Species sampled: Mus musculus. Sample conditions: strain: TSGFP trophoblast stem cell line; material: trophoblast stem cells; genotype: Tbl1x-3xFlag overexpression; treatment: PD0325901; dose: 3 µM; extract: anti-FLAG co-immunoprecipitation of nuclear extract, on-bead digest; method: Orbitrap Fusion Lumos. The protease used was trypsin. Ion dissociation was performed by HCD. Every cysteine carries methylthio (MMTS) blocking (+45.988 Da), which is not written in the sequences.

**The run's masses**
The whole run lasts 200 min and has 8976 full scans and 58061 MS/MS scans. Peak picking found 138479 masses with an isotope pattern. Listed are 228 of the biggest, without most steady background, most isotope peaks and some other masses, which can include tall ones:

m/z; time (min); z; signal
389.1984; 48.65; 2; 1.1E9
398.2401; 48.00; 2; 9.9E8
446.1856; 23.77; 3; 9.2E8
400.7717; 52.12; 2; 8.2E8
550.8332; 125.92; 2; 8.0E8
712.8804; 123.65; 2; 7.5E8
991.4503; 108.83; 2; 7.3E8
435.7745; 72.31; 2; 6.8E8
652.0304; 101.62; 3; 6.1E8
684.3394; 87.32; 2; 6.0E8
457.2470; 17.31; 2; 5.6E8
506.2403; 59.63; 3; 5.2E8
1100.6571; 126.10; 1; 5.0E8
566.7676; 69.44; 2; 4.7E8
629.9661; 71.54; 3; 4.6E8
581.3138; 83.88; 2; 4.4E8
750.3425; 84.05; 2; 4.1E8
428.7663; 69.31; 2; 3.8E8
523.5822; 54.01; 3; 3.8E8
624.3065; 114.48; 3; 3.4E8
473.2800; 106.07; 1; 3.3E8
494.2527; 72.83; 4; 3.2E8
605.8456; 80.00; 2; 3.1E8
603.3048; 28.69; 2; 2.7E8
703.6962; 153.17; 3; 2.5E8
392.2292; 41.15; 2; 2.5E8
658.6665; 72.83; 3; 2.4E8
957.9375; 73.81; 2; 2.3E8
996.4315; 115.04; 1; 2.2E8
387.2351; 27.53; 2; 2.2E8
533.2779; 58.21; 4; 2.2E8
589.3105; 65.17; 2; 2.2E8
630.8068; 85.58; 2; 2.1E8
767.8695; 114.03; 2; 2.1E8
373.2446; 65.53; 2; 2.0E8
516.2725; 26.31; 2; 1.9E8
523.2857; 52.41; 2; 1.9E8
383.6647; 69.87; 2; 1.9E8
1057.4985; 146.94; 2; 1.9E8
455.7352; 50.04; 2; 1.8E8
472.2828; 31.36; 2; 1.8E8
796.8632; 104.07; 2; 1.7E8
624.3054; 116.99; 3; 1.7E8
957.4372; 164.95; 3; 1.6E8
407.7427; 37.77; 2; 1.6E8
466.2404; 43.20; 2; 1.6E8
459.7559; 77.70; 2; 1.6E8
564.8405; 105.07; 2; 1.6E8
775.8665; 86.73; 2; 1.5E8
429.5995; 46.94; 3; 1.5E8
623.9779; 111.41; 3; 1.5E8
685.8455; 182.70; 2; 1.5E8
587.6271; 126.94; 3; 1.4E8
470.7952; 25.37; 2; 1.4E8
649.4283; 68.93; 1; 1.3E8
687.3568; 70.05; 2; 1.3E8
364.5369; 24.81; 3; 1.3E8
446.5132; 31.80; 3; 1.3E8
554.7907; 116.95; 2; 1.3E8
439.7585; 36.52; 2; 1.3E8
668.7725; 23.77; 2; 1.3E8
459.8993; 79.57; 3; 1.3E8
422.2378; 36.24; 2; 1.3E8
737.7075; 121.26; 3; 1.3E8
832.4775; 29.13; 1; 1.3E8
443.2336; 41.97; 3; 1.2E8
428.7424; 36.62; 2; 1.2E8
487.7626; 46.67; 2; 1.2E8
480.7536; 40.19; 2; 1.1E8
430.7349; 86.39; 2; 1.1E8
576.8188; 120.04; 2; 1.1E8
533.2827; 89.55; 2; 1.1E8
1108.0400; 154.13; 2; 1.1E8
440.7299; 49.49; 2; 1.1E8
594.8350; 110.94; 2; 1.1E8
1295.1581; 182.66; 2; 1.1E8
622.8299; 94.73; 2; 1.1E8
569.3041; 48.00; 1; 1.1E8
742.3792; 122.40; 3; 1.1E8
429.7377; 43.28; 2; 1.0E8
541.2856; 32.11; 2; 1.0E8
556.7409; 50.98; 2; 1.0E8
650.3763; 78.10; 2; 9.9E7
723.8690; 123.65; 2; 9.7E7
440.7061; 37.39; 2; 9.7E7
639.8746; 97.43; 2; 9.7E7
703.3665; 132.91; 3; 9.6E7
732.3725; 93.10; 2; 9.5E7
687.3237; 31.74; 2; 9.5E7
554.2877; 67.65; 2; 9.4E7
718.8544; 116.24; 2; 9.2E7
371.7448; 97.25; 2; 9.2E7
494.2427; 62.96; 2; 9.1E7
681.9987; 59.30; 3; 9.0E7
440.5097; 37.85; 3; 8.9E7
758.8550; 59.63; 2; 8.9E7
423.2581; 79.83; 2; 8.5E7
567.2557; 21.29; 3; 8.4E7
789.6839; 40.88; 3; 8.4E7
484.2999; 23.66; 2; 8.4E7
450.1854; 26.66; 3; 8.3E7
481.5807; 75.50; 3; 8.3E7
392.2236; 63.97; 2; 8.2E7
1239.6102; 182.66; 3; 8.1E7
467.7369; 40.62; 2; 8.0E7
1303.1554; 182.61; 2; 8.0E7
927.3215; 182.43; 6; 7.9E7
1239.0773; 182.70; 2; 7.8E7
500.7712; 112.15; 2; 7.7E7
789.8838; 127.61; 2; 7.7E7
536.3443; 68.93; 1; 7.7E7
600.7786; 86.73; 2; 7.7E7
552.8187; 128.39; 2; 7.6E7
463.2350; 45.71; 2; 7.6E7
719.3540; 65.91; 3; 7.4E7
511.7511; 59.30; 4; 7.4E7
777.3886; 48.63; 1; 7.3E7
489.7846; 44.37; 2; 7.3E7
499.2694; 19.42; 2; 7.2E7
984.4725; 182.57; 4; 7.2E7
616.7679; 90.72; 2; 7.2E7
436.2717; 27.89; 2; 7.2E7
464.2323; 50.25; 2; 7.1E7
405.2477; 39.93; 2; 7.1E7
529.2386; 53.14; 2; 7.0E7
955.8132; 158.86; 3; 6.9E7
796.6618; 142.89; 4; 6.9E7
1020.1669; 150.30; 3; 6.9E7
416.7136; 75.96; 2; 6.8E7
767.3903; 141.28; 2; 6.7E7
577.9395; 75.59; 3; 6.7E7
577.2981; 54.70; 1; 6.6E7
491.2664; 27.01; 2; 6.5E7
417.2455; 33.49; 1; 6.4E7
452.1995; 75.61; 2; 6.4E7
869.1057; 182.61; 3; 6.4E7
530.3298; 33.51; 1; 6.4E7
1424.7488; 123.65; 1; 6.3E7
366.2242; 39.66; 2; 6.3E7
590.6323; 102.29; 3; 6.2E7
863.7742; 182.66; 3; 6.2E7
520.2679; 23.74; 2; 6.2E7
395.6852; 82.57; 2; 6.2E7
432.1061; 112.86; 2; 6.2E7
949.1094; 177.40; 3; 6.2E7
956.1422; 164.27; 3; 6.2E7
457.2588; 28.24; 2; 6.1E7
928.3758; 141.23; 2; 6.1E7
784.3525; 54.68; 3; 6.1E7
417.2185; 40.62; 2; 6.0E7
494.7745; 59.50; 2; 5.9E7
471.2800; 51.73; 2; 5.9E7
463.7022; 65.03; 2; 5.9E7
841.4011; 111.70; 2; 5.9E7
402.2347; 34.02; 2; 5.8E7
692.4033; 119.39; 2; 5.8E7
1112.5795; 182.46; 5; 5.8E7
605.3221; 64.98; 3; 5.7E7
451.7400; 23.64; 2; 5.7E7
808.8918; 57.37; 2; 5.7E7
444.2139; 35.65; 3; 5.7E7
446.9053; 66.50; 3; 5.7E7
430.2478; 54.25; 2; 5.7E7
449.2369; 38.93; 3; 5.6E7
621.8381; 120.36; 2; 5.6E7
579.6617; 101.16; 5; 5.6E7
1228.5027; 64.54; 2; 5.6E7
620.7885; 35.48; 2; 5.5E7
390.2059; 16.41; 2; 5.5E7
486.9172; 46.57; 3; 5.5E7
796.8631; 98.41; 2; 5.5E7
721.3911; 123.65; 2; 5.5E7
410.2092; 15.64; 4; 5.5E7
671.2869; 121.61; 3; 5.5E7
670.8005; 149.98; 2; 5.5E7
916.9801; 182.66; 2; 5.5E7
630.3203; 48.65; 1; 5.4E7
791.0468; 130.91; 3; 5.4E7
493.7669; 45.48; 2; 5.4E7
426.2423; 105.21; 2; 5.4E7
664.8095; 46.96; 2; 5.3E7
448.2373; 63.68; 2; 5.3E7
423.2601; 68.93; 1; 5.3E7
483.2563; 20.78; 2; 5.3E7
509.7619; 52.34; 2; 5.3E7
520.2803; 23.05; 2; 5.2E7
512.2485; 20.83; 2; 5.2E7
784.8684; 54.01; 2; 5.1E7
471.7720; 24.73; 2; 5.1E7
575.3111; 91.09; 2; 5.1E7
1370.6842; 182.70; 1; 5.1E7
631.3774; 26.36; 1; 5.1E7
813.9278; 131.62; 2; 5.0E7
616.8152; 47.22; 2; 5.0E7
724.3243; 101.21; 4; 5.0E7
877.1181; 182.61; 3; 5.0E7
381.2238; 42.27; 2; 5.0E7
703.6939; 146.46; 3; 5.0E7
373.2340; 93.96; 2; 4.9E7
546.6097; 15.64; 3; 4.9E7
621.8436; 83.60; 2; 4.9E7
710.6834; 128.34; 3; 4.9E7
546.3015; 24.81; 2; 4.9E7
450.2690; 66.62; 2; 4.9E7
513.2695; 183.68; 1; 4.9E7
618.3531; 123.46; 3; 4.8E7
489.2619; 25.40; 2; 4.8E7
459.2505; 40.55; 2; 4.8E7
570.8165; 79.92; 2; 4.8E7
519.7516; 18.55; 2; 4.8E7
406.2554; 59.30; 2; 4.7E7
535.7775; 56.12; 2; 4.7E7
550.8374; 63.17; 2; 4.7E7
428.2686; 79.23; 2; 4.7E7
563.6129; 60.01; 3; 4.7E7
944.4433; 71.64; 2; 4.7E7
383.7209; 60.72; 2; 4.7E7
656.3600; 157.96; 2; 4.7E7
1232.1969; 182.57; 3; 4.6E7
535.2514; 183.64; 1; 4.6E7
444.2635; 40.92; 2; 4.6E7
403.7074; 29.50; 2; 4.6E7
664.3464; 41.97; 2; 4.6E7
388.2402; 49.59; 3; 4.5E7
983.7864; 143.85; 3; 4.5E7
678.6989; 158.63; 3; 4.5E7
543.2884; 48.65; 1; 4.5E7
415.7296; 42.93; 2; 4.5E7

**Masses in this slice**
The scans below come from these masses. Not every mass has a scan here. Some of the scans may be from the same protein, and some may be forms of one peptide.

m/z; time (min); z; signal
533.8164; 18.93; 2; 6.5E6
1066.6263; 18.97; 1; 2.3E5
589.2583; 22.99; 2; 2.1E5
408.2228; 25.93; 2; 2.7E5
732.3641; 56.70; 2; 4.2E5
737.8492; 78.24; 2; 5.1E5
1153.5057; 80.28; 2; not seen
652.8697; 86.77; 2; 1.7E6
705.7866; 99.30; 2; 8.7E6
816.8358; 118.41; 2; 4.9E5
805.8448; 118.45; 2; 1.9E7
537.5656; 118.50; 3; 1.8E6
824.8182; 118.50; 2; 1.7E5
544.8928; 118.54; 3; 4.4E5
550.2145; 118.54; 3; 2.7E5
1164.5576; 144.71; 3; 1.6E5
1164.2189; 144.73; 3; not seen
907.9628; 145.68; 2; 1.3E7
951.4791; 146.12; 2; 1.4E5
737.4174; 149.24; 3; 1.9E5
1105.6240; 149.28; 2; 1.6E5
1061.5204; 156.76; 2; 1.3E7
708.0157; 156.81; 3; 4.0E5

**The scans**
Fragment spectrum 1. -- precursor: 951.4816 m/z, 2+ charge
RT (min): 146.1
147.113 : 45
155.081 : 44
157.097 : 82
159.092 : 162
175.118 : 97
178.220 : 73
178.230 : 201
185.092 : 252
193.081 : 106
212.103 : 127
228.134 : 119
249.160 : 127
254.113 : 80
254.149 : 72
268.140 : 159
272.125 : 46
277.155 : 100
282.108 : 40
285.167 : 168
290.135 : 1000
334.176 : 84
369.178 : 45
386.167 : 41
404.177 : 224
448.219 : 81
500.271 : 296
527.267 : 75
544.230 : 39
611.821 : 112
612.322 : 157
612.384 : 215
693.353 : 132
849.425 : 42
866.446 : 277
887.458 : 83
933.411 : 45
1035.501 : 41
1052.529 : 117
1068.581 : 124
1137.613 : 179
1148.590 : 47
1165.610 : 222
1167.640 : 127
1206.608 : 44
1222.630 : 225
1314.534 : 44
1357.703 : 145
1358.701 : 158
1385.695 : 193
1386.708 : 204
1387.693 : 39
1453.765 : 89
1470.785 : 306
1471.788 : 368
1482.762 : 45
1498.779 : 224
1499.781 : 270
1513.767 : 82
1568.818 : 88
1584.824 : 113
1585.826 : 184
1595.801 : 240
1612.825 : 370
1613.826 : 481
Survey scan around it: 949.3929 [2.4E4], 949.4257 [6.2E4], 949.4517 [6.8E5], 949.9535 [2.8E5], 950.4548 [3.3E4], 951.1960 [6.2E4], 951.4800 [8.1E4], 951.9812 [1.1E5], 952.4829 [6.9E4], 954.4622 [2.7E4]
Peak labels:
* 155.081 = internal-PG
* 157.097 = internal-PS-CO
* 159.092 = W immonium
* 185.092 = internal-PS
* 193.081 = y2
* 212.103 = internal-NP
* 228.134 = internal-IN
* 249.160 = internal-YI-CO
* 268.140 = b2-NH3
* 272.125 = y3-H2O
* 277.155 = internal-YI
* 285.167 = b2
* 290.135 = y3
* 334.176 = internal-IGY
* 386.167 = y4-H2O
* 404.177 = y4
* 448.219 = internal-GYIN
* 611.821 = b11++
* 612.322 = b11++ M+1
* 693.353 = b12++
* 849.425 = b8-NH3
* 866.446 = b8
* 887.458 = y16++
* 1035.501 = b9-NH3
* 1052.529 = b9
* 1137.613 = a10
* 1148.590 = b10-NH3
* 1165.610 = b10
* 1222.630 = b11
* 1357.703 = a12
* 1358.701 = a12 M+1
* 1385.695 = b12
* 1386.708 = b12 M+1
* 1470.785 = a13
* 1471.788 = a13 M+1
* 1498.779 = b13
* 1499.781 = b13 M+1
* 1584.824 = a14
* 1585.826 = a14 M+1
* 1595.801 = b14-NH3
* 1612.825 = b14
* 1613.826 = b14 M+1
Best hit: QRPGQGLEWIGYINPSS
Probability correct: 99%
From: Anti-dectin-1 15E2 heavy chain (A0A097PUH2)

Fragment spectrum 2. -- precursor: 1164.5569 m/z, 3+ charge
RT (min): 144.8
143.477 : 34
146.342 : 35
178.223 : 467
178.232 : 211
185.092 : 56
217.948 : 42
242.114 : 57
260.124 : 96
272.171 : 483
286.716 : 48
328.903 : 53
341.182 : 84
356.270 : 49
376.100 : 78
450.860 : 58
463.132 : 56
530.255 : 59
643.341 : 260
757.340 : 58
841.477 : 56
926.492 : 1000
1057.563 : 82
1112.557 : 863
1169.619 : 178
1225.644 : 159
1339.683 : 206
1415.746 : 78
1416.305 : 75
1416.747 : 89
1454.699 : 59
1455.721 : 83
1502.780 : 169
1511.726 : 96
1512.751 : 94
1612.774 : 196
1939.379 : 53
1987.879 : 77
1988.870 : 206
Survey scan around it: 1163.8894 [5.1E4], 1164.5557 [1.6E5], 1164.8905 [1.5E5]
Peak labels:
* 185.092 = internal-SP
* 242.114 = b3-H2O
* 260.124 = b3
* 272.171 = y2
* 341.182 = b4-H2O
* 376.100 = internal-PCE
* 463.132 = internal-SPCE
* 530.255 = y4
* 643.341 = y5
* 841.477 = b9
* 926.492 = y8
* 1112.557 = y10
* 1169.619 = b13
* 1225.644 = y11
* 1339.683 = y12
* 1415.746 = b15
* 1416.747 = b15 M+1
* 1454.699 = y13
* 1502.780 = b16
* 1511.726 = y14
* 1612.774 = y15
* 1987.879 = y18
* 1988.870 = y18 M+1
Best hit: SATVKPGTVGAAEFVSPCETGDNIGEPSVLEEPR at M+2
Probability correct: 90%
From: TP53-binding protein 1 (Tp53bp1, P70399)

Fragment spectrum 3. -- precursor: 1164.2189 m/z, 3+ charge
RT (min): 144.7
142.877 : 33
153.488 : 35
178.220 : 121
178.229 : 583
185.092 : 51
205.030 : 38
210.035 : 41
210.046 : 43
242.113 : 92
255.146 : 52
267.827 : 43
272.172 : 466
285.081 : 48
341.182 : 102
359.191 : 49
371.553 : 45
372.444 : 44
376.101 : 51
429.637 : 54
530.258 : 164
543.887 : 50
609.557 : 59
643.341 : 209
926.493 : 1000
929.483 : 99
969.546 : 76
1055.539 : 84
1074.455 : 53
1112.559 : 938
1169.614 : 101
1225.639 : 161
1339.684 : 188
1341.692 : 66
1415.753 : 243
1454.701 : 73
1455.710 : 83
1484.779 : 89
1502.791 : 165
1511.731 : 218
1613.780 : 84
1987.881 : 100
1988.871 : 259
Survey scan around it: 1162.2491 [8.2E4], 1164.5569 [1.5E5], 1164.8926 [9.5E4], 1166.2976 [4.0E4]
Peak labels:
* 185.092 = internal-SP
* 242.113 = b3-H2O
* 255.146 = y2-NH3
* 272.172 = y2
* 341.182 = b4-H2O
* 359.191 = b4
* 376.101 = internal-PCE
* 530.258 = y4
* 643.341 = y5
* 926.493 = y8
* 969.546 = b11
* 1055.539 = y9
* 1112.559 = y10
* 1169.614 = b13
* 1225.639 = y11
* 1339.684 = y12
* 1415.753 = b15
* 1454.701 = y13
* 1455.710 = y13 M+1
* 1484.779 = b16-H2O
* 1502.791 = b16
* 1511.731 = y14
* 1987.881 = y18
* 1988.871 = y18 M+1
Best hit: SATVKPGTVGAAEFVSPCETGDNIGEPSVLEEPR at M+1
Probability correct: 65%
Other contenders: something unlisted, probability 35%
From: TP53-binding protein 1 (Tp53bp1, P70399), if the peptide is right

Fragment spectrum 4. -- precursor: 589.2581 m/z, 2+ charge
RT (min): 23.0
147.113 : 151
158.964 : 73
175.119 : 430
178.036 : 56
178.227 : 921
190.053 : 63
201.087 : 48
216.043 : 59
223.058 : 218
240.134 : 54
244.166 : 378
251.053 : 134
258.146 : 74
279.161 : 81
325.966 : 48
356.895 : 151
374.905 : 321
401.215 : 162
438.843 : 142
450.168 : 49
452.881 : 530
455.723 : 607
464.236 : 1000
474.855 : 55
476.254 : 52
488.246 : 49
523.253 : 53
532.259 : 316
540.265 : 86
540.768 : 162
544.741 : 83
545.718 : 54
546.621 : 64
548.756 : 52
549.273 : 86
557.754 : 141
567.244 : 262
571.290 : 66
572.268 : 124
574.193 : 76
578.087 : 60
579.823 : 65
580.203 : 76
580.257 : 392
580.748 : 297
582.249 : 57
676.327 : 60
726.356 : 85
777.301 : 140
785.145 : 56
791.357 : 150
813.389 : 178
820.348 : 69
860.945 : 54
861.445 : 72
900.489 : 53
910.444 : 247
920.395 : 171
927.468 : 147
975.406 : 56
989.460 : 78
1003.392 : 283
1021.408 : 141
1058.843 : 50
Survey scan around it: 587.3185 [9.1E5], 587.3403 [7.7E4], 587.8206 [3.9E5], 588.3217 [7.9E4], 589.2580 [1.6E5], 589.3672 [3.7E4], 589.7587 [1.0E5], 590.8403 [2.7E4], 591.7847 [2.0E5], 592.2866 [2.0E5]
Peak labels:
* 175.119 = y1
* 223.058 = a2
* 251.053 = b2
* 401.215 = y3
* 455.723 = y8-NH3++
* 464.236 = y8++
* 580.257 = p-H2O++
* 580.748 = p-NH3++
* 726.356 = y6-NH3
* 777.301 = b7
* 813.389 = y7-NH3
* 910.444 = y8-NH3
* 927.468 = y8
* 975.406 = a9
* 1003.392 = b9
Best hit: CTPSGERPER
Probability correct: 80%
Other contenders: something unlisted, probability 20%
From: MAP7 domain-containing protein 1 (Map7d1, A2AJI0), if the peptide is right

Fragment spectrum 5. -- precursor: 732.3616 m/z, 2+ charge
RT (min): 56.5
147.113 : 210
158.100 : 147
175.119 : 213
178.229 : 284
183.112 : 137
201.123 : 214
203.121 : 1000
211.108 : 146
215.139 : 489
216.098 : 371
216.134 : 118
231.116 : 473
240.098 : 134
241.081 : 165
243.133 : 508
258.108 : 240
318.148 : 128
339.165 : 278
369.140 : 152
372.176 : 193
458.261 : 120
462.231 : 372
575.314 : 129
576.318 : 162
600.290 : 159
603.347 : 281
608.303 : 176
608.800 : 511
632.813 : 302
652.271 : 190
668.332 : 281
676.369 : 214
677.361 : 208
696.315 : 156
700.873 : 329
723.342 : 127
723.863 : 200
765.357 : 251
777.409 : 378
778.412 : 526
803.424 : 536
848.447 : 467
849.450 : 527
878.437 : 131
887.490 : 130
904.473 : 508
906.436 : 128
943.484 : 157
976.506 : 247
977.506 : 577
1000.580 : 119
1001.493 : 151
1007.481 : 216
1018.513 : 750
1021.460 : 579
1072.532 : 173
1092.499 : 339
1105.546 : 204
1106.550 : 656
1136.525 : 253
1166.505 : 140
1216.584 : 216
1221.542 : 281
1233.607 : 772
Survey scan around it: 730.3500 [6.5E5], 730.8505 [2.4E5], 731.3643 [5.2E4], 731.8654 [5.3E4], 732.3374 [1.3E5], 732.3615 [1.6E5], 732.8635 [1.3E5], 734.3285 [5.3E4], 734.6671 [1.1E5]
Peak labels:
* 147.113 = y1
* 203.121 = a2
* 231.116 = b2
* 318.148 = b3
* 603.347 = y6
* 608.303 = y12-H2O++
* 803.424 = y8
* 904.473 = y9
* 1001.493 = y10-NH3
* 1018.513 = y10
* 1216.584 = y12-NH3
* 1233.607 = y12
Best hit: MVSQNTAESANALK
Probability correct: 99%
From: Transcription initiation factor TFIID subunit 9 (Taf9, Q8VI33)

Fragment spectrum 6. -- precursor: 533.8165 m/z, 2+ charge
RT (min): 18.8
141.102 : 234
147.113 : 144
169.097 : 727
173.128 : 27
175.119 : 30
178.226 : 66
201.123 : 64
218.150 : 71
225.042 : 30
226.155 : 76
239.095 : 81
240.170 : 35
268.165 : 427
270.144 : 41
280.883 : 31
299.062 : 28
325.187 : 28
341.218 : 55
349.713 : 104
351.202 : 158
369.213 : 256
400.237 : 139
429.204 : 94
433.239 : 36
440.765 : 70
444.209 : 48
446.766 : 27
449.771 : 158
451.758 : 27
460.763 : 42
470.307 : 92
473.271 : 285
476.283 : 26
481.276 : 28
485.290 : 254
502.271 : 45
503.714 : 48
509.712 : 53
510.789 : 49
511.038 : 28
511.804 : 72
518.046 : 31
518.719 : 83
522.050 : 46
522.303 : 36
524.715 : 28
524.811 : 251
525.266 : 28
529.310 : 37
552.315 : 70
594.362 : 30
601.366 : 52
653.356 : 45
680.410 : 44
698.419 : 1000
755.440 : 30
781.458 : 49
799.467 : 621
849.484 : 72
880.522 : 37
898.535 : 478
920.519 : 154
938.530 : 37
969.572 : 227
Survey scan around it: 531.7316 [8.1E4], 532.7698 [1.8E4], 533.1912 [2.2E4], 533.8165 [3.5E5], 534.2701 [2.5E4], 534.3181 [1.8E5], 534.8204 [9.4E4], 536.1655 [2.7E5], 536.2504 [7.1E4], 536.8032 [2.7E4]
Peak labels:
* 141.102 = a2
* 147.113 = y1
* 169.097 = b2
* 201.123 = y2-NH3
* 218.150 = y2
* 226.155 = internal-PK
* 240.170 = a3
* 268.165 = b3
* 341.218 = a4
* 349.713 = y7++
* 351.202 = b4-H2O
* 369.213 = b4
* 400.237 = y8++
* 440.765 = y9-H2O++
* 449.771 = y9++
* 451.758 = b10-H2O++
* 460.763 = b10++
* 473.271 = y5
* 476.283 = y10-H2O++
* 481.276 = internal-PKPSA
* 485.290 = y10++
* 524.811 = p-H2O++
* 552.315 = internal-PKPSAA
* 594.362 = b6
* 601.366 = y6
* 680.410 = y7-H2O
* 698.419 = y7
* 781.458 = y8-H2O
* 799.467 = y8
* 849.484 = b9
* 880.522 = y9-H2O
* 898.535 = y9
* 920.519 = b10
* 969.572 = y10
Best hit: PAVTPKPSAAK
Probability correct: 90%
Other contenders: APVTPRGRGR, probability 5%
More than one peptide fits the precursor and some of the fragments.

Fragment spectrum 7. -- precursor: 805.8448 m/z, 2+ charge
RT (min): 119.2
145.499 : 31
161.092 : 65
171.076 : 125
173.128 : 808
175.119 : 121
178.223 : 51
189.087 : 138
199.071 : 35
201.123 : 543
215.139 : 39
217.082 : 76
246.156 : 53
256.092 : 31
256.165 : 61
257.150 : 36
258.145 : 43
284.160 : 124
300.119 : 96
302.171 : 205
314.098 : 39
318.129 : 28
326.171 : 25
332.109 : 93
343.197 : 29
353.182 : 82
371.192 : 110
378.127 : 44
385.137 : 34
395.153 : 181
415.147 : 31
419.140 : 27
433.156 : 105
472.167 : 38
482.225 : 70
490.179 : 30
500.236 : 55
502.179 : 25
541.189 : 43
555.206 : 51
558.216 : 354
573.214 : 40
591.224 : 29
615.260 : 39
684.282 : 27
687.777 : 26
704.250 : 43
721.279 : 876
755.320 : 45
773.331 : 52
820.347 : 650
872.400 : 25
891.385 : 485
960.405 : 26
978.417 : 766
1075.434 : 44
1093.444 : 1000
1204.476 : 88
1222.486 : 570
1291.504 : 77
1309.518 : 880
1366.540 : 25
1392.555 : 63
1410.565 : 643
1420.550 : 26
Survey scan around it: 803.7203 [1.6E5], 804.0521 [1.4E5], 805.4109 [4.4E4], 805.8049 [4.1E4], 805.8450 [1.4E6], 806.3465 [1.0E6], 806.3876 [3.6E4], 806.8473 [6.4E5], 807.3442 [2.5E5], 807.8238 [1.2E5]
Peak labels:
* 161.092 = internal-TS-CO
* 171.076 = internal-TS-H2O
* 173.128 = a2
* 175.119 = y1
* 189.087 = internal-TS
* 199.071 = internal-SE-H2O
* 201.123 = b2
* 215.139 = internal-LT
* 217.082 = internal-SE
* 246.156 = y2
* 258.145 = internal-SAV
* 284.160 = b3-H2O
* 300.119 = internal-TSE-H2O
* 302.171 = b3
* 314.098 = internal-SED-H2O
* 318.129 = internal-TSE
* 332.109 = internal-SED
* 371.192 = b4-H2O
* 378.127 = y3-NH3
* 395.153 = y3
* 419.140 = internal-SEDS
* 433.156 = internal-TSED
* 500.236 = b5-H2O
* 541.189 = y4-NH3
* 558.216 = y4
* 615.260 = b6-H2O
* 704.250 = y5-NH3
* 721.279 = y5
* 773.331 = b8-H2O
* 820.347 = y6
* 872.400 = b9-H2O
* 891.385 = y7
* 960.405 = y8-H2O
* 978.417 = y8
* 1075.434 = y9-H2O
* 1093.444 = y9
* 1204.476 = y10-H2O
* 1222.486 = y10
* 1291.504 = y11-H2O
* 1309.518 = y11
* 1392.555 = y12-H2O
* 1410.565 = y12
Best hit: SLTSEDSAVYYCAR
Probability correct: 99%
From: Anti-dectin-1 15E2 heavy chain (A0A097PUH2) (or a close relative)

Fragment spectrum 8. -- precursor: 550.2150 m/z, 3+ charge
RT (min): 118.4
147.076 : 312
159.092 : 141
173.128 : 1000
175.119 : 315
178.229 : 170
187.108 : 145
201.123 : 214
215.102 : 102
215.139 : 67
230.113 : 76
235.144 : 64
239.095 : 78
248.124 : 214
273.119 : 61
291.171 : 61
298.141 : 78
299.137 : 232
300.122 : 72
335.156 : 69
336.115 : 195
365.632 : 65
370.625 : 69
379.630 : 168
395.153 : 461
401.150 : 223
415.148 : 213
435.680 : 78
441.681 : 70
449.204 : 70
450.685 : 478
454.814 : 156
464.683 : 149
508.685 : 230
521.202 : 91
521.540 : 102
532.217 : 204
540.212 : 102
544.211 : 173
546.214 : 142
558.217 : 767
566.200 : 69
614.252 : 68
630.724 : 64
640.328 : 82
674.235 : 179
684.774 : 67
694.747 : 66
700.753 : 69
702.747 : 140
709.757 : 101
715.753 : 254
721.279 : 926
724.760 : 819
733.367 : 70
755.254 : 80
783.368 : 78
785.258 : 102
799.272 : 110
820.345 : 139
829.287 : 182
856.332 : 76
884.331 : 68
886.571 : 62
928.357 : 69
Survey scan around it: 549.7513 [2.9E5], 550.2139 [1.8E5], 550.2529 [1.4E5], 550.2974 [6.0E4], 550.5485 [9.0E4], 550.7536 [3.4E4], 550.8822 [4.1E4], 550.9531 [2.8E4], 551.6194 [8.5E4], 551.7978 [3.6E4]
Relative to scan 7, the neutral mass is about 37.95 Da heavier. Shared peaks include scan 7's b2, y1, y3, y4, y5 and y6.
Peak labels:
* 173.128 = a2
* 175.119 = y1
* 201.123 = b2
* 215.139 = internal-LT
* 395.153 = y3
* 521.202 = y13+++
* 521.540 = y13+++ M+1
* 544.211 = p-H2O+++
* 558.217 = y4
* 566.200 = y9++
* 630.724 = y10++
* 674.235 = y11++
* 715.753 = y12-H2O++
* 721.279 = y5
* 724.760 = y12++
* 820.345 = y6
* 829.287 = b8
* 928.357 = b9
Best hit: SLTSEDSAVYYCAR + a calcium ion in place of two protons (+37.947 Da) (site open)
Probability correct: 90%
From: Anti-dectin-1 15E2 heavy chain (A0A097PUH2) (or a close relative)

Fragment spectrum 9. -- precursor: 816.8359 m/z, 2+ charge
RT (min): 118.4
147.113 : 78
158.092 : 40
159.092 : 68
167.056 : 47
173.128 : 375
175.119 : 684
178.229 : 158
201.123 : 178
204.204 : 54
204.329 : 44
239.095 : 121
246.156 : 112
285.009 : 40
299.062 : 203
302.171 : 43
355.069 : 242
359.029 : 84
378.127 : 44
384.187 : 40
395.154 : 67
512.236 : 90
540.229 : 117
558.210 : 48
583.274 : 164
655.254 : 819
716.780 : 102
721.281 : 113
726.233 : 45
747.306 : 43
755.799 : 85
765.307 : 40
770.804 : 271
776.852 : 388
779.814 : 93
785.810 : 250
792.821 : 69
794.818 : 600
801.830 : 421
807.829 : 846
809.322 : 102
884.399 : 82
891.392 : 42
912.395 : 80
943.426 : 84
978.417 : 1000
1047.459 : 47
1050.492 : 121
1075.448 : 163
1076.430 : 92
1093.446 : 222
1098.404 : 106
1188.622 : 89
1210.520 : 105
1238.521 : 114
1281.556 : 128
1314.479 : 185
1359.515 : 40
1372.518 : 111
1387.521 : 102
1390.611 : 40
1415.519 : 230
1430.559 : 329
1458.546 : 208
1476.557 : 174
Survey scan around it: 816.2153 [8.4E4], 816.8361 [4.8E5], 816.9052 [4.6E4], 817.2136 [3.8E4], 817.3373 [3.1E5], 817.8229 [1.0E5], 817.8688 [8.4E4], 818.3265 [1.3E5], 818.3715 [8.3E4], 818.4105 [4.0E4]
Relative to scan 7, the neutral mass is about 21.98 Da heavier. Shared peaks include that scan's y1, y2, y3, y4, y5, y7, y8 and y9.
Peak labels:
* 158.092 = y1-NH3
* 173.128 = a2
* 175.119 = y1
* 201.123 = b2
* 246.156 = y2
* 302.171 = b3
* 378.127 = y3-NH3
* 395.154 = y3
* 512.236 = a5
* 540.229 = b5
* 558.210 = y4
* 655.254 = b6
* 716.780 = y12++
* 721.281 = y5
* 807.829 = p-H2O++
* 884.399 = a9
* 891.392 = y7
* 912.395 = b9
* 978.417 = y8
* 1047.459 = a10
* 1075.448 = b10
* 1076.430 = y9-NH3
* 1093.446 = y9
* 1210.520 = a11
* 1238.521 = b11
* 1314.479 = y11-NH3
* 1359.515 = a12
* 1387.521 = b12
* 1415.519 = y12-NH3
* 1430.559 = a13
* 1458.546 = b13
Best hit: SLTSEDSAVYYCAR and a sodium ion in place of a proton (+21.982 Da), position not fixed by the fragments
Probability correct: 90%
From: Anti-dectin-1 15E2 heavy chain (A0A097PUH2) (or a close relative)

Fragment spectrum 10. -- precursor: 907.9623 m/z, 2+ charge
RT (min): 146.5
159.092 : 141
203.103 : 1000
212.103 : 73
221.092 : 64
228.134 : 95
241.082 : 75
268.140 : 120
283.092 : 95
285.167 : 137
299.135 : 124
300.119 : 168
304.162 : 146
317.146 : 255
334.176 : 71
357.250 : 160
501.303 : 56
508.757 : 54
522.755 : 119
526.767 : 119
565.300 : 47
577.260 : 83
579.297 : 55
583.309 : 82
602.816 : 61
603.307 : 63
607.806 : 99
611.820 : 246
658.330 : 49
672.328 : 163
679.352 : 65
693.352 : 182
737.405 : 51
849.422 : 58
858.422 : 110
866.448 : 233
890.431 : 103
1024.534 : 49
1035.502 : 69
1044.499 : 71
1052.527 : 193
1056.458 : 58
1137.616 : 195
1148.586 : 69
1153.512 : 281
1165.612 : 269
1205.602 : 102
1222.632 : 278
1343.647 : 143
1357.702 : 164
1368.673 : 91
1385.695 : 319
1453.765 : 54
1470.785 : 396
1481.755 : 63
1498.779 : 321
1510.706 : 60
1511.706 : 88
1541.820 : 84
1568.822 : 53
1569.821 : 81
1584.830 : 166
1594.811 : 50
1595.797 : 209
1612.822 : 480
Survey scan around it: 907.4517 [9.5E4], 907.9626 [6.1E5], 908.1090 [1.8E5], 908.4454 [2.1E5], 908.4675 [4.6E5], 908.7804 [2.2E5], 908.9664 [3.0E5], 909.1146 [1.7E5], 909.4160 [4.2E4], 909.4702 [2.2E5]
Against scan 1, this peptide measures about 87.04 Da lighter. The peaks in common include that scan's b9, b10, b11, b11++, b12, b12++, b13 and b14. Moved by the same mass: that scan's y3 to 203.103 (y2 here), y4 to 317.146 (y3 here).
Peak labels:
* 159.092 = W immonium
* 203.103 = y2
* 212.103 = internal-NP
* 221.092 = internal-GY
* 228.134 = internal-IN
* 268.140 = b2-NH3
* 285.167 = b2
* 299.135 = y3-H2O
* 300.119 = y3-NH3
* 317.146 = y3
* 334.176 = internal-IGY
* 526.767 = b9++
* 583.309 = b10++
* 602.816 = b11-H2O++
* 603.307 = b11-NH3++
* 611.820 = b11++
* 693.352 = b12++
* 737.405 = b7
* 849.422 = b8-NH3
* 866.448 = b8
* 1024.534 = a9
* 1035.502 = b9-NH3
* 1052.527 = b9
* 1137.616 = a10
* 1148.586 = b10-NH3
* 1165.612 = b10
* 1205.602 = b11-NH3
* 1222.632 = b11
* 1357.702 = a12
* 1368.673 = b12-NH3
* 1385.695 = b12
* 1470.785 = a13
* 1481.755 = b13-NH3
* 1498.779 = b13
* 1584.830 = a14
* 1594.811 = b14-H2O
* 1595.797 = b14-NH3
* 1612.822 = b14
Best hit: QRPGQGLEWIGYINPS
Probability correct: 99%
From: Anti-dectin-1 15E2 heavy chain (A0A097PUH2)

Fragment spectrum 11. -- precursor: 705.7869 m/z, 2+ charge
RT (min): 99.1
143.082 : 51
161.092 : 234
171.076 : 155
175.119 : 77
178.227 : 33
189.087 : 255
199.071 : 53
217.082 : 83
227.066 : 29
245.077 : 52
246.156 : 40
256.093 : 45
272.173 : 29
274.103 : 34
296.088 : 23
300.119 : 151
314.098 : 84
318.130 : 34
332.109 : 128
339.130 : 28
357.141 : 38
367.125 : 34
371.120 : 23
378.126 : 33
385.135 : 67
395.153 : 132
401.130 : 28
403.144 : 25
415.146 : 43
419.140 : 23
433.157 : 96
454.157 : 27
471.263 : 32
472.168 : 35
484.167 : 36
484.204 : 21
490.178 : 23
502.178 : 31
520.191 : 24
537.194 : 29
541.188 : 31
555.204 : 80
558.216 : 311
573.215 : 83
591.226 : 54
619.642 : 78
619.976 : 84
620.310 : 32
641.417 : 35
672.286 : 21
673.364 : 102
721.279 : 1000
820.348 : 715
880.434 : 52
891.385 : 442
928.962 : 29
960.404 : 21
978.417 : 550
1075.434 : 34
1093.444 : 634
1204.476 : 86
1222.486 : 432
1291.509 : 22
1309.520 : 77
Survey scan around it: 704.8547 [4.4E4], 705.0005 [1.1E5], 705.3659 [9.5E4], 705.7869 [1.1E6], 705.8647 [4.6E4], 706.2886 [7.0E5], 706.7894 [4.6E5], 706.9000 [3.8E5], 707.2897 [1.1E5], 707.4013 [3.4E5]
Relative to scan 7, the neutral mass is about 200.12 Da lighter. The peaks in common include scan 7's y4, y5, y6, y7, y8, y9, y10 and y11.
Peak labels:
* 161.092 = a2
* 171.076 = b2-H2O
* 175.119 = y1
* 189.087 = b2
* 199.071 = internal-SE-H2O
* 217.082 = internal-SE
* 227.066 = internal-ED-H2O
* 245.077 = internal-ED
* 246.156 = y2
* 256.093 = internal-DSA-H2O
* 274.103 = internal-DSA
* 300.119 = b3-H2O
* 314.098 = internal-SED-H2O
* 318.130 = b3
* 332.109 = internal-SED
* 378.126 = y3-NH3
* 395.153 = y3
* 403.144 = internal-EDSA
* 415.146 = b4-H2O
* 419.140 = internal-SEDS
* 433.157 = b4
* 502.178 = b5-H2O
* 520.191 = b5
* 541.188 = y4-NH3
* 558.216 = y4
* 573.215 = b6-H2O
* 591.226 = b6
* 672.286 = b7-H2O
* 721.279 = y5
* 820.348 = y6
* 891.385 = y7
* 960.404 = y8-H2O
* 978.417 = y8
* 1075.434 = y9-H2O
* 1093.444 = y9
* 1204.476 = y10-H2O
* 1222.486 = y10
* 1291.509 = y11-H2O
* 1309.520 = y11
Best hit: TSEDSAVYYCAR
Probability correct: 99%
From: Anti-dectin-1 15E2 heavy chain (A0A097PUH2) (or a close relative)

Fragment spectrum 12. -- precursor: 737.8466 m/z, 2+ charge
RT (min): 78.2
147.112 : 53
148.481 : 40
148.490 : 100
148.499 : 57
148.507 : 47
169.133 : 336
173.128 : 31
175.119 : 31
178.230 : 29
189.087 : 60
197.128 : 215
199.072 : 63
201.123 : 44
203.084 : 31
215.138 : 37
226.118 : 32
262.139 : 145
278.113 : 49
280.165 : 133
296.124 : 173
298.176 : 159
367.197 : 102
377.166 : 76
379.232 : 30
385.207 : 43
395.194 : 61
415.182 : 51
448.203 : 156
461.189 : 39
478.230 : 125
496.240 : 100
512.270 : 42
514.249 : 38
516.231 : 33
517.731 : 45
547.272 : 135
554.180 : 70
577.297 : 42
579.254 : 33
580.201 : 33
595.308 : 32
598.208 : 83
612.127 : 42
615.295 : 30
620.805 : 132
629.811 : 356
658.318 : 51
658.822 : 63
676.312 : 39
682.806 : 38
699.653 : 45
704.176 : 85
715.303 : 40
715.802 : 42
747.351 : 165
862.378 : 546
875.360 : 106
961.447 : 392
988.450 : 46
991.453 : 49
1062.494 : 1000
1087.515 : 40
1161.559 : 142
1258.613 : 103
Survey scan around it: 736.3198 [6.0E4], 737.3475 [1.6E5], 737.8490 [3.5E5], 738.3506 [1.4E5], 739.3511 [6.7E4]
Peak labels:
* 147.112 = y1
* 169.133 = internal-PV-CO
* 173.128 = internal-VT-CO
* 189.087 = a2
* 197.128 = internal-PV
* 199.072 = b2-H2O
* 201.123 = internal-VT
* 262.139 = y2
* 280.165 = internal-PVT-H2O
* 296.124 = b3-H2O
* 298.176 = internal-PVT
* 377.166 = y3
* 385.207 = internal-SPVT
* 395.194 = b4-H2O
* 415.182 = internal-VDAE
* 448.203 = y4
* 496.240 = b5-H2O
* 512.270 = internal-PVTVD
* 514.249 = b5
* 547.272 = y5
* 595.308 = b6-H2O
* 620.805 = y12-H2O++
* 629.811 = y12++
* 676.312 = y6
* 747.351 = y7
* 862.378 = y8
* 961.447 = y9
* 1062.494 = y10
* 1161.559 = y11
* 1258.613 = y12
Best hit: ESPVTVDAEVADDK
Probability correct: 99%
From: TP53-binding protein 1 (Tp53bp1, P70399)

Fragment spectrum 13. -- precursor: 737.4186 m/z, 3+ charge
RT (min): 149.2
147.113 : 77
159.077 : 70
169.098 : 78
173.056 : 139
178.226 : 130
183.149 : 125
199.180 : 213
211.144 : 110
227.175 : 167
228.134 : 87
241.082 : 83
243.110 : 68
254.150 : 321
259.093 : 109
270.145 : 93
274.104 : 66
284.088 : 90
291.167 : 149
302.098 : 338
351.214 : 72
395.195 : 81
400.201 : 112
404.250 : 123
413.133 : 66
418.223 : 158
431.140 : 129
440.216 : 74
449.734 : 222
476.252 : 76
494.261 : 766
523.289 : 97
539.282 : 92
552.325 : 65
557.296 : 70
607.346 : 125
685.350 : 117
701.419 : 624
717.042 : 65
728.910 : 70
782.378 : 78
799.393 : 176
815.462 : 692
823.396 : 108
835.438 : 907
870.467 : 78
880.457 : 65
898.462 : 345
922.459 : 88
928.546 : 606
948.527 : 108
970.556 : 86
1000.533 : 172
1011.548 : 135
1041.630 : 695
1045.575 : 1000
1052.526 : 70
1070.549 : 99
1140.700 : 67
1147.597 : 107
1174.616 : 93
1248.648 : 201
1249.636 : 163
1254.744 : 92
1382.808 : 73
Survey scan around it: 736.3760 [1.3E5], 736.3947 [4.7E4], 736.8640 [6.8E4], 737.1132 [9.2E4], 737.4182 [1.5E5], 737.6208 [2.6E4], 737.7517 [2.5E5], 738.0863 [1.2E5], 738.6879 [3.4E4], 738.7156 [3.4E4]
Peak labels:
* 147.113 = y1
* 159.077 = b2
* 254.150 = b3-H2O
* 270.145 = internal-PAT
* 291.167 = y3
* 351.214 = y7++
* 404.250 = y4
* 523.289 = b6-H2O
* 557.296 = internal-PATSTV
* 701.419 = y7
* 815.462 = y8
* 928.546 = y9
* 1041.630 = y10
* 1070.549 = b11
* 1140.700 = y11
* 1254.744 = y12
* 1382.808 = y13
Best hit: ASIPATSTVQNVLINPSLIGSK
Probability correct: 99%
From: Transcription initiation factor TFIID subunit 9 (Taf9, Q8VI33)

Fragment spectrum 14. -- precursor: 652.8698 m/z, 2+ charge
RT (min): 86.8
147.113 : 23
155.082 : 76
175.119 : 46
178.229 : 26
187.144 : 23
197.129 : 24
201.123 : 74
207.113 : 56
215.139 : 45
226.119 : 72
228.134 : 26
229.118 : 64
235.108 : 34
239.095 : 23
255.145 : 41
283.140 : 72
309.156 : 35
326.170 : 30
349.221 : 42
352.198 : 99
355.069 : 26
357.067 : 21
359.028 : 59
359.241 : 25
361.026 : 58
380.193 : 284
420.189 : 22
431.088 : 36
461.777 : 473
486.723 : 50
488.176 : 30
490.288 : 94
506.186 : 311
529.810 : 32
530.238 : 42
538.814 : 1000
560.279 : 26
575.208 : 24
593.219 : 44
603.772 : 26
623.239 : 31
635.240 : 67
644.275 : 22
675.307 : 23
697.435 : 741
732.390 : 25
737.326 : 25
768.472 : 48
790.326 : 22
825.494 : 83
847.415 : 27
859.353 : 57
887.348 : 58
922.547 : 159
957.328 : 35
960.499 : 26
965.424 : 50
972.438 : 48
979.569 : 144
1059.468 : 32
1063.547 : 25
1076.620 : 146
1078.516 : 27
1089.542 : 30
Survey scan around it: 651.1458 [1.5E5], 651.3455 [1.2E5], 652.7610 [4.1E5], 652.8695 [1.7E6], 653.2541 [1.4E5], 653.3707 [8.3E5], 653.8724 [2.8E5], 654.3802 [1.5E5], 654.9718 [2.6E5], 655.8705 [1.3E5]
Peak labels:
* 155.082 = internal-PG
* 175.119 = y1
* 201.123 = a2
* 226.119 = internal-PGA
* 229.118 = b2
* 283.140 = internal-GPGA
* 309.156 = internal-PGPG
* 326.170 = b3
* 349.221 = y7++
* 359.241 = y3
* 380.193 = internal-PGPGA
* 461.777 = y10++
* 490.288 = y11++
* 538.814 = y12++
* 697.435 = y7
* 768.472 = y8
* 825.494 = y9
* 922.547 = y10
* 979.569 = y11
* 1076.620 = y12
Best hit: VEPGPGAPAAVLAR
Probability correct: 99%
From: MAP7 domain-containing protein 1 (Map7d1, A2AJI0)

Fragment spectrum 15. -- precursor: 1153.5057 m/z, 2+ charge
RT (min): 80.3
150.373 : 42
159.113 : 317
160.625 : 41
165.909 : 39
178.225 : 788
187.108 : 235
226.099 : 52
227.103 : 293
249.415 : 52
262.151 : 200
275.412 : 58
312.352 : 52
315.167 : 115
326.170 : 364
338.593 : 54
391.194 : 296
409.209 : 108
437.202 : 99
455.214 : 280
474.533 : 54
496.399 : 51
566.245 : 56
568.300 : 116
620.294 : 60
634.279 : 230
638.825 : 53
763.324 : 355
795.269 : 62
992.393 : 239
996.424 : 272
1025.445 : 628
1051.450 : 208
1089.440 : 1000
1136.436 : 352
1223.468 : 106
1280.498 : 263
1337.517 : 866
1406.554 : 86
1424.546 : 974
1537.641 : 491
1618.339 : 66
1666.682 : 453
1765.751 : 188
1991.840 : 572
Peak labels:
* 159.113 = a2
* 187.108 = b2
* 227.103 = internal-PE
* 262.151 = y2
* 315.167 = b3
* 326.170 = internal-PEV
* 391.194 = y3
* 455.214 = internal-PEVE
* 568.300 = internal-PEVEL
* 634.279 = y6
* 763.324 = y7
* 992.393 = y10
* 996.424 = y21++
* 1051.450 = y22-H2O++
* 1136.436 = y12
* 1223.468 = y13
* 1280.498 = y14
* 1337.517 = y15
* 1406.554 = y16-H2O
* 1424.546 = y16
* 1537.641 = y17
* 1666.682 = y18
* 1765.751 = y19
* 1991.840 = y21
Best hit: SVQPEVELSGGSGSGGDEGADESR
Probability correct: 99%
From: Neuron navigator 1 (Nav1, Q8CH77)

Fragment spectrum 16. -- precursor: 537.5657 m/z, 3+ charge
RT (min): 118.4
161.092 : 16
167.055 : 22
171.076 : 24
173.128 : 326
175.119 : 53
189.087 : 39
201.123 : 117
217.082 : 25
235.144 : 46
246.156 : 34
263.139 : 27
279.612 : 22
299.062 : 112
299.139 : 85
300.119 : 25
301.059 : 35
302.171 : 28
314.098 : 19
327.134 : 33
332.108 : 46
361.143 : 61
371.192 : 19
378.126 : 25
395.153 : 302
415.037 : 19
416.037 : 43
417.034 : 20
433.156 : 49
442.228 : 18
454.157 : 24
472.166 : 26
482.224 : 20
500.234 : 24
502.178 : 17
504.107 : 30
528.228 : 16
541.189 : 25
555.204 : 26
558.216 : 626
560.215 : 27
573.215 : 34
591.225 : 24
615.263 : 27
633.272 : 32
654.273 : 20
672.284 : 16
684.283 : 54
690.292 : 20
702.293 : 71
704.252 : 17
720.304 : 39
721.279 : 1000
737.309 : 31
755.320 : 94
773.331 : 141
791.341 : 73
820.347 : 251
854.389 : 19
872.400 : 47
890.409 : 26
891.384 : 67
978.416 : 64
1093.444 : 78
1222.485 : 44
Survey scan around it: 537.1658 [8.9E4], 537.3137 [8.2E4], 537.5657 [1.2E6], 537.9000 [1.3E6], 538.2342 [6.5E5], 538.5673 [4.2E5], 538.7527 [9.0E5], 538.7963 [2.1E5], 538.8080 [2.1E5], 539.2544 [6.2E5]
The same neutral mass as scan 7, at another charge. Recurring here: that scan's y3, y4, y5, y6, y7, y8, y9 and y10.
Peak labels:
* 161.092 = internal-TS-CO
* 171.076 = internal-TS-H2O
* 173.128 = a2
* 175.119 = y1
* 189.087 = internal-TS
* 201.123 = b2
* 217.082 = internal-SE
* 235.144 = internal-VY-CO
* 246.156 = y2
* 263.139 = internal-VY
* 279.612 = y4++
* 299.139 = internal-YY-CO
* 302.171 = b3
* 314.098 = internal-SED-H2O
* 327.134 = internal-YY
* 332.108 = internal-SED
* 361.143 = y5++
* 371.192 = b4-H2O
* 378.126 = y3-NH3
* 395.153 = y3
* 433.156 = internal-TSED
* 500.234 = b5-H2O
* 541.189 = y4-NH3
* 558.216 = y4
* 615.263 = b6-H2O
* 633.272 = b6
* 702.293 = b7-H2O
* 704.252 = y5-NH3
* 720.304 = b7
* 721.279 = y5
* 773.331 = b8-H2O
* 791.341 = b8
* 820.347 = y6
* 872.400 = b9-H2O
* 890.409 = b9
* 891.384 = y7
* 978.416 = y8
* 1093.444 = y9
* 1222.485 = y10
Best hit: SLTSEDSAVYYCAR
Probability correct: 99%
From: Anti-dectin-1 15E2 heavy chain (A0A097PUH2) (or a close relative)

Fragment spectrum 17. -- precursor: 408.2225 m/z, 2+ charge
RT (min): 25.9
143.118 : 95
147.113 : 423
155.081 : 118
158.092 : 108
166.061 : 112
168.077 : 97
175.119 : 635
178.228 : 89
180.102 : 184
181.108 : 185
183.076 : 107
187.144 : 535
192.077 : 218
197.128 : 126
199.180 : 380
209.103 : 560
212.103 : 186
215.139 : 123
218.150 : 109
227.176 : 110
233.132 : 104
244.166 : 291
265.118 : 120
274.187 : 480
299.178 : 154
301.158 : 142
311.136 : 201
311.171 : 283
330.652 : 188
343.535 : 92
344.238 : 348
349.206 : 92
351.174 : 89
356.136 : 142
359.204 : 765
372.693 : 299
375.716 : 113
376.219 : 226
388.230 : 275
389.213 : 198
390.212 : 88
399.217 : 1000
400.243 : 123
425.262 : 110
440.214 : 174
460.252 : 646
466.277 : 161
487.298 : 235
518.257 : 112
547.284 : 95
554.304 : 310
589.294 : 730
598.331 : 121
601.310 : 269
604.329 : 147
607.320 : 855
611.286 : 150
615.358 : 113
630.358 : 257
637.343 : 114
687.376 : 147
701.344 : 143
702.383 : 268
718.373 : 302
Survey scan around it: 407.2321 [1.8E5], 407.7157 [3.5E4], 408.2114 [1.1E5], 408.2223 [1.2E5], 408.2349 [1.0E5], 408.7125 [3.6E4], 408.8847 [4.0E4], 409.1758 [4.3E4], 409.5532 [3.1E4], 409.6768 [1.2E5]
Peak labels:
* 158.092 = a2
* 168.077 = b2-H2O
* 175.119 = y1
* 359.204 = y3
* 399.217 = p-H2O++
* 440.214 = b5-NH3
* 460.252 = y4
* 630.358 = y6
* 687.376 = y7
Best hit: QGGLTPSR
Probability correct: 90%
Other contenders: EAQVNVR, probability 5%
More than one peptide fits the precursor and some of the fragments.
From: Neuron navigator 1 (Nav1, Q8CH77)

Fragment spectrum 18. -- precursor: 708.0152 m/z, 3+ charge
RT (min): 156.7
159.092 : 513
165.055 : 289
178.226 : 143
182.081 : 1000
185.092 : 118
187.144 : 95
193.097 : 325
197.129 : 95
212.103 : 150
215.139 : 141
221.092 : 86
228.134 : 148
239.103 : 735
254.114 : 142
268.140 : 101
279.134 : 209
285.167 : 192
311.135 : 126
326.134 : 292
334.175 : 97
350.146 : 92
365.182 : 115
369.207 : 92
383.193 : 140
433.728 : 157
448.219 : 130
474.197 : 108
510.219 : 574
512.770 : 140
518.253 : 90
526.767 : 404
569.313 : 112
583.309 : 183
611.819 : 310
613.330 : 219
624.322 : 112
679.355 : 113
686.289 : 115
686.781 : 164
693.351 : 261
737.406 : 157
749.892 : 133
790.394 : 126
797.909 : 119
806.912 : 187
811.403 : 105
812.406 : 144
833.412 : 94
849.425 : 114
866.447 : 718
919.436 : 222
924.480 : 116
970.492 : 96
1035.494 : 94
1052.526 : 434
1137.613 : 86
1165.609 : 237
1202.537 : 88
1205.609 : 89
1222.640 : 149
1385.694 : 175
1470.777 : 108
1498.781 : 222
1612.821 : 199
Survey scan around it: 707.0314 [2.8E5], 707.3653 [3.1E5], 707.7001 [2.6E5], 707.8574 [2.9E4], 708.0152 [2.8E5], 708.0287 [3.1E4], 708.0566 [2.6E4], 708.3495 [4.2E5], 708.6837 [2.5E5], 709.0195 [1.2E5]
Against scan 1, the neutral mass is about 220.08 Da heavier. Shared peaks include that scan's b9, b10, b11, b11++, b12, b12++, b13 and b14. Shifted by that mass: scan 1's y3 to 510.219 (y5 here).
Peak labels:
* 159.092 = W immonium
* 182.081 = y1
* 185.092 = internal-PS
* 212.103 = internal-NP
* 221.092 = y2-H2O
* 228.134 = internal-IN
* 239.103 = y2
* 268.140 = b2-NH3
* 285.167 = b2
* 326.134 = y3
* 334.175 = internal-IGY
* 369.207 = b7++
* 433.728 = b8++
* 448.219 = internal-GYIN
* 510.219 = y5
* 518.253 = b9-NH3++
* 526.767 = b9++
* 583.309 = b10++
* 611.819 = b11++
* 624.322 = b6
* 693.351 = b12++
* 737.406 = b7
* 749.892 = b13++
* 797.909 = b14-H2O++
* 806.912 = b14++
* 849.425 = b8-NH3
* 866.447 = b8
* 1035.494 = b9-NH3
* 1052.526 = b9
* 1137.613 = a10
* 1165.609 = b10
* 1205.609 = b11-NH3
* 1222.640 = b11
* 1385.694 = b12
* 1470.777 = a13
* 1498.781 = b13
* 1612.821 = b14
Best hit: QRPGQGLEWIGYINPSSGY
Probability correct: 99%
From: Anti-dectin-1 15E2 heavy chain (A0A097PUH2)

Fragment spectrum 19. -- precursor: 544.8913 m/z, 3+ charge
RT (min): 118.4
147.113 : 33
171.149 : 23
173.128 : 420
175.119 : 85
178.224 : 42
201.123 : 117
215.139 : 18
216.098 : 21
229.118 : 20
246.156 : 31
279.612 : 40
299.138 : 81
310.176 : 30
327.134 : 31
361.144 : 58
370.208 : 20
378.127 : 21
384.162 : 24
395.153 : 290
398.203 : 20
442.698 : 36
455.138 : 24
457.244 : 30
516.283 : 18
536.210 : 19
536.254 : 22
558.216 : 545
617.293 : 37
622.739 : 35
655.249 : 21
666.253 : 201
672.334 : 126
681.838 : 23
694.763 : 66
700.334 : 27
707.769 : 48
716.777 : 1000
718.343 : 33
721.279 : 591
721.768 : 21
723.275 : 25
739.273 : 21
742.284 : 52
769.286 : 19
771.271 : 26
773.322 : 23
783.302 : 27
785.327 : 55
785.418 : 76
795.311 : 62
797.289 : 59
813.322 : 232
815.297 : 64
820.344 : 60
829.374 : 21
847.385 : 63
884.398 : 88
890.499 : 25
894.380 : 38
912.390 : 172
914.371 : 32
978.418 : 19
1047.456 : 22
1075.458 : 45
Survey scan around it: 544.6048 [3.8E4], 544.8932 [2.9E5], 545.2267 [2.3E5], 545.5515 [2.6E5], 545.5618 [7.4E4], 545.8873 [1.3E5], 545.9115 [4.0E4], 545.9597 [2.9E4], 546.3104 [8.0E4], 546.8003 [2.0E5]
The same neutral mass as scan 9, in a different charge state and at about the same time. A modification may sit on another residue here, which would move the fragments between the two sites. Recurring here: that scan's b10, y1, y2, y3, y4, y5, y8 and y12++.
Peak labels:
* 173.128 = a2
* 175.119 = y1
* 201.123 = b2
* 215.139 = internal-LT
* 246.156 = y2
* 279.612 = y4++
* 299.138 = internal-YY-CO
* 327.134 = internal-YY
* 361.144 = y5++
* 378.127 = y3-NH3
* 395.153 = y3
* 455.138 = internal-TSED[Cation:Na]
* 558.216 = y4
* 622.739 = y10++
* 655.249 = b6
* 666.253 = y11++
* 707.769 = y12-H2O++
* 716.777 = y12++
* 721.279 = y5
* 742.284 = b7
* 773.322 = y13++
* 785.327 = a8
* 795.311 = b8-H2O
* 813.322 = b8
* 820.344 = y6
* 884.398 = a9
* 894.380 = b9-H2O
* 912.390 = b9
* 978.418 = y8
* 1047.456 = a10
* 1075.458 = b10
Best hit: SLTSEDSAVYYCAR, carrying a sodium ion in place of a proton (+21.982 Da) at an undetermined site
Probability correct: 90%
From: Anti-dectin-1 15E2 heavy chain (A0A097PUH2) (or a close relative)

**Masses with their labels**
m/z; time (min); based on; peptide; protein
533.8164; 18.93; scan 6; PAVTPKPSAAK; -
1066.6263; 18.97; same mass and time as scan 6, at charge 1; PAVTPKPSAAK; -
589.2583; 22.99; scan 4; CTPSGERPER (uncertain); Map7d1, if the peptide is right
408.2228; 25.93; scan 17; QGGLTPSR; Nav1
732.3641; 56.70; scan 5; MVSQNTAESANALK; Taf9
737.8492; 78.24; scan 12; ESPVTVDAEVADDK; Tp53bp1
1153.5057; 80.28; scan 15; SVQPEVELSGGSGSGGDEGADESR; Nav1
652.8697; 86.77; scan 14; VEPGPGAPAAVLAR; Map7d1
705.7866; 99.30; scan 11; TSEDSAVYYCAR; Anti-dectin-1 15E2 heavy chain (A0A097PUH2) (or a close relative)
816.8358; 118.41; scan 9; SLTSEDSAVYYCAR and a sodium ion in place of a proton (+21.982 Da), position not fixed by the fragments; Anti-dectin-1 15E2 heavy chain (A0A097PUH2) (or a close relative)
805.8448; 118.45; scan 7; SLTSEDSAVYYCAR; Anti-dectin-1 15E2 heavy chain (A0A097PUH2) (or a close relative)
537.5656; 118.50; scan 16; SLTSEDSAVYYCAR; Anti-dectin-1 15E2 heavy chain (A0A097PUH2) (or a close relative)
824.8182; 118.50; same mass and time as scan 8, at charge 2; SLTSEDSAVYYCAR plus a calcium ion in place of two protons (+37.947 Da), site not determined; Anti-dectin-1 15E2 heavy chain (A0A097PUH2) (or a close relative)
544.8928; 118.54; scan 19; SLTSEDSAVYYCAR, carrying a sodium ion in place of a proton (+21.982 Da) at an undetermined site; Anti-dectin-1 15E2 heavy chain (A0A097PUH2) (or a close relative)
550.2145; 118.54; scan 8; SLTSEDSAVYYCAR plus a calcium ion in place of two protons (+37.947 Da), site not determined; Anti-dectin-1 15E2 heavy chain (A0A097PUH2) (or a close relative)
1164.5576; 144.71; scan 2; SATVKPGTVGAAEFVSPCETGDNIGEPSVLEEPR at M+2; Tp53bp1
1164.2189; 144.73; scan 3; SATVKPGTVGAAEFVSPCETGDNIGEPSVLEEPR at M+1 (uncertain); Tp53bp1, if the peptide is right
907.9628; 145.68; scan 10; QRPGQGLEWIGYINPS; Anti-dectin-1 15E2 heavy chain (A0A097PUH2)
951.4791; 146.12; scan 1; QRPGQGLEWIGYINPSS; Anti-dectin-1 15E2 heavy chain (A0A097PUH2)
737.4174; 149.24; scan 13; ASIPATSTVQNVLINPSLIGSK; Taf9
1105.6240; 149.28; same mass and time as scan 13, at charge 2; ASIPATSTVQNVLINPSLIGSK; Taf9
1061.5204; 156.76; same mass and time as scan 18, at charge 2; QRPGQGLEWIGYINPSSGY; Anti-dectin-1 15E2 heavy chain (A0A097PUH2)
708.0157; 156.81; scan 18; QRPGQGLEWIGYINPSSGY; Anti-dectin-1 15E2 heavy chain (A0A097PUH2)

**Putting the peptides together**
- Scans 1, 7, 8, 9, 10, 11, 16, 18 and 19: 5 peptides of Anti-dectin-1 15E2 heavy chain (A0A097PUH2). These scans cover residues 58-76 and 104-117 of its 469 residues. 2 of the peptides could also come from a close relative.
- Scans 2 and 12: 2 peptides of TP53-binding protein 1 (Tp53bp1, P70399). These scans cover residues 850-863 and 1683-1716 of its 1969 residues. Scan 3 may belong here too.
- Scans 5 and 13: 2 peptides of Transcription initiation factor TFIID subunit 9 (Taf9, Q8VI33). These scans cover residues 201-222 and 230-243 of its 264 residues.
- Scans 15 and 17: 2 peptides of Neuron navigator 1 (Nav1, Q8CH77). These scans cover residues 8-31 and 709-716 of its 1875 residues.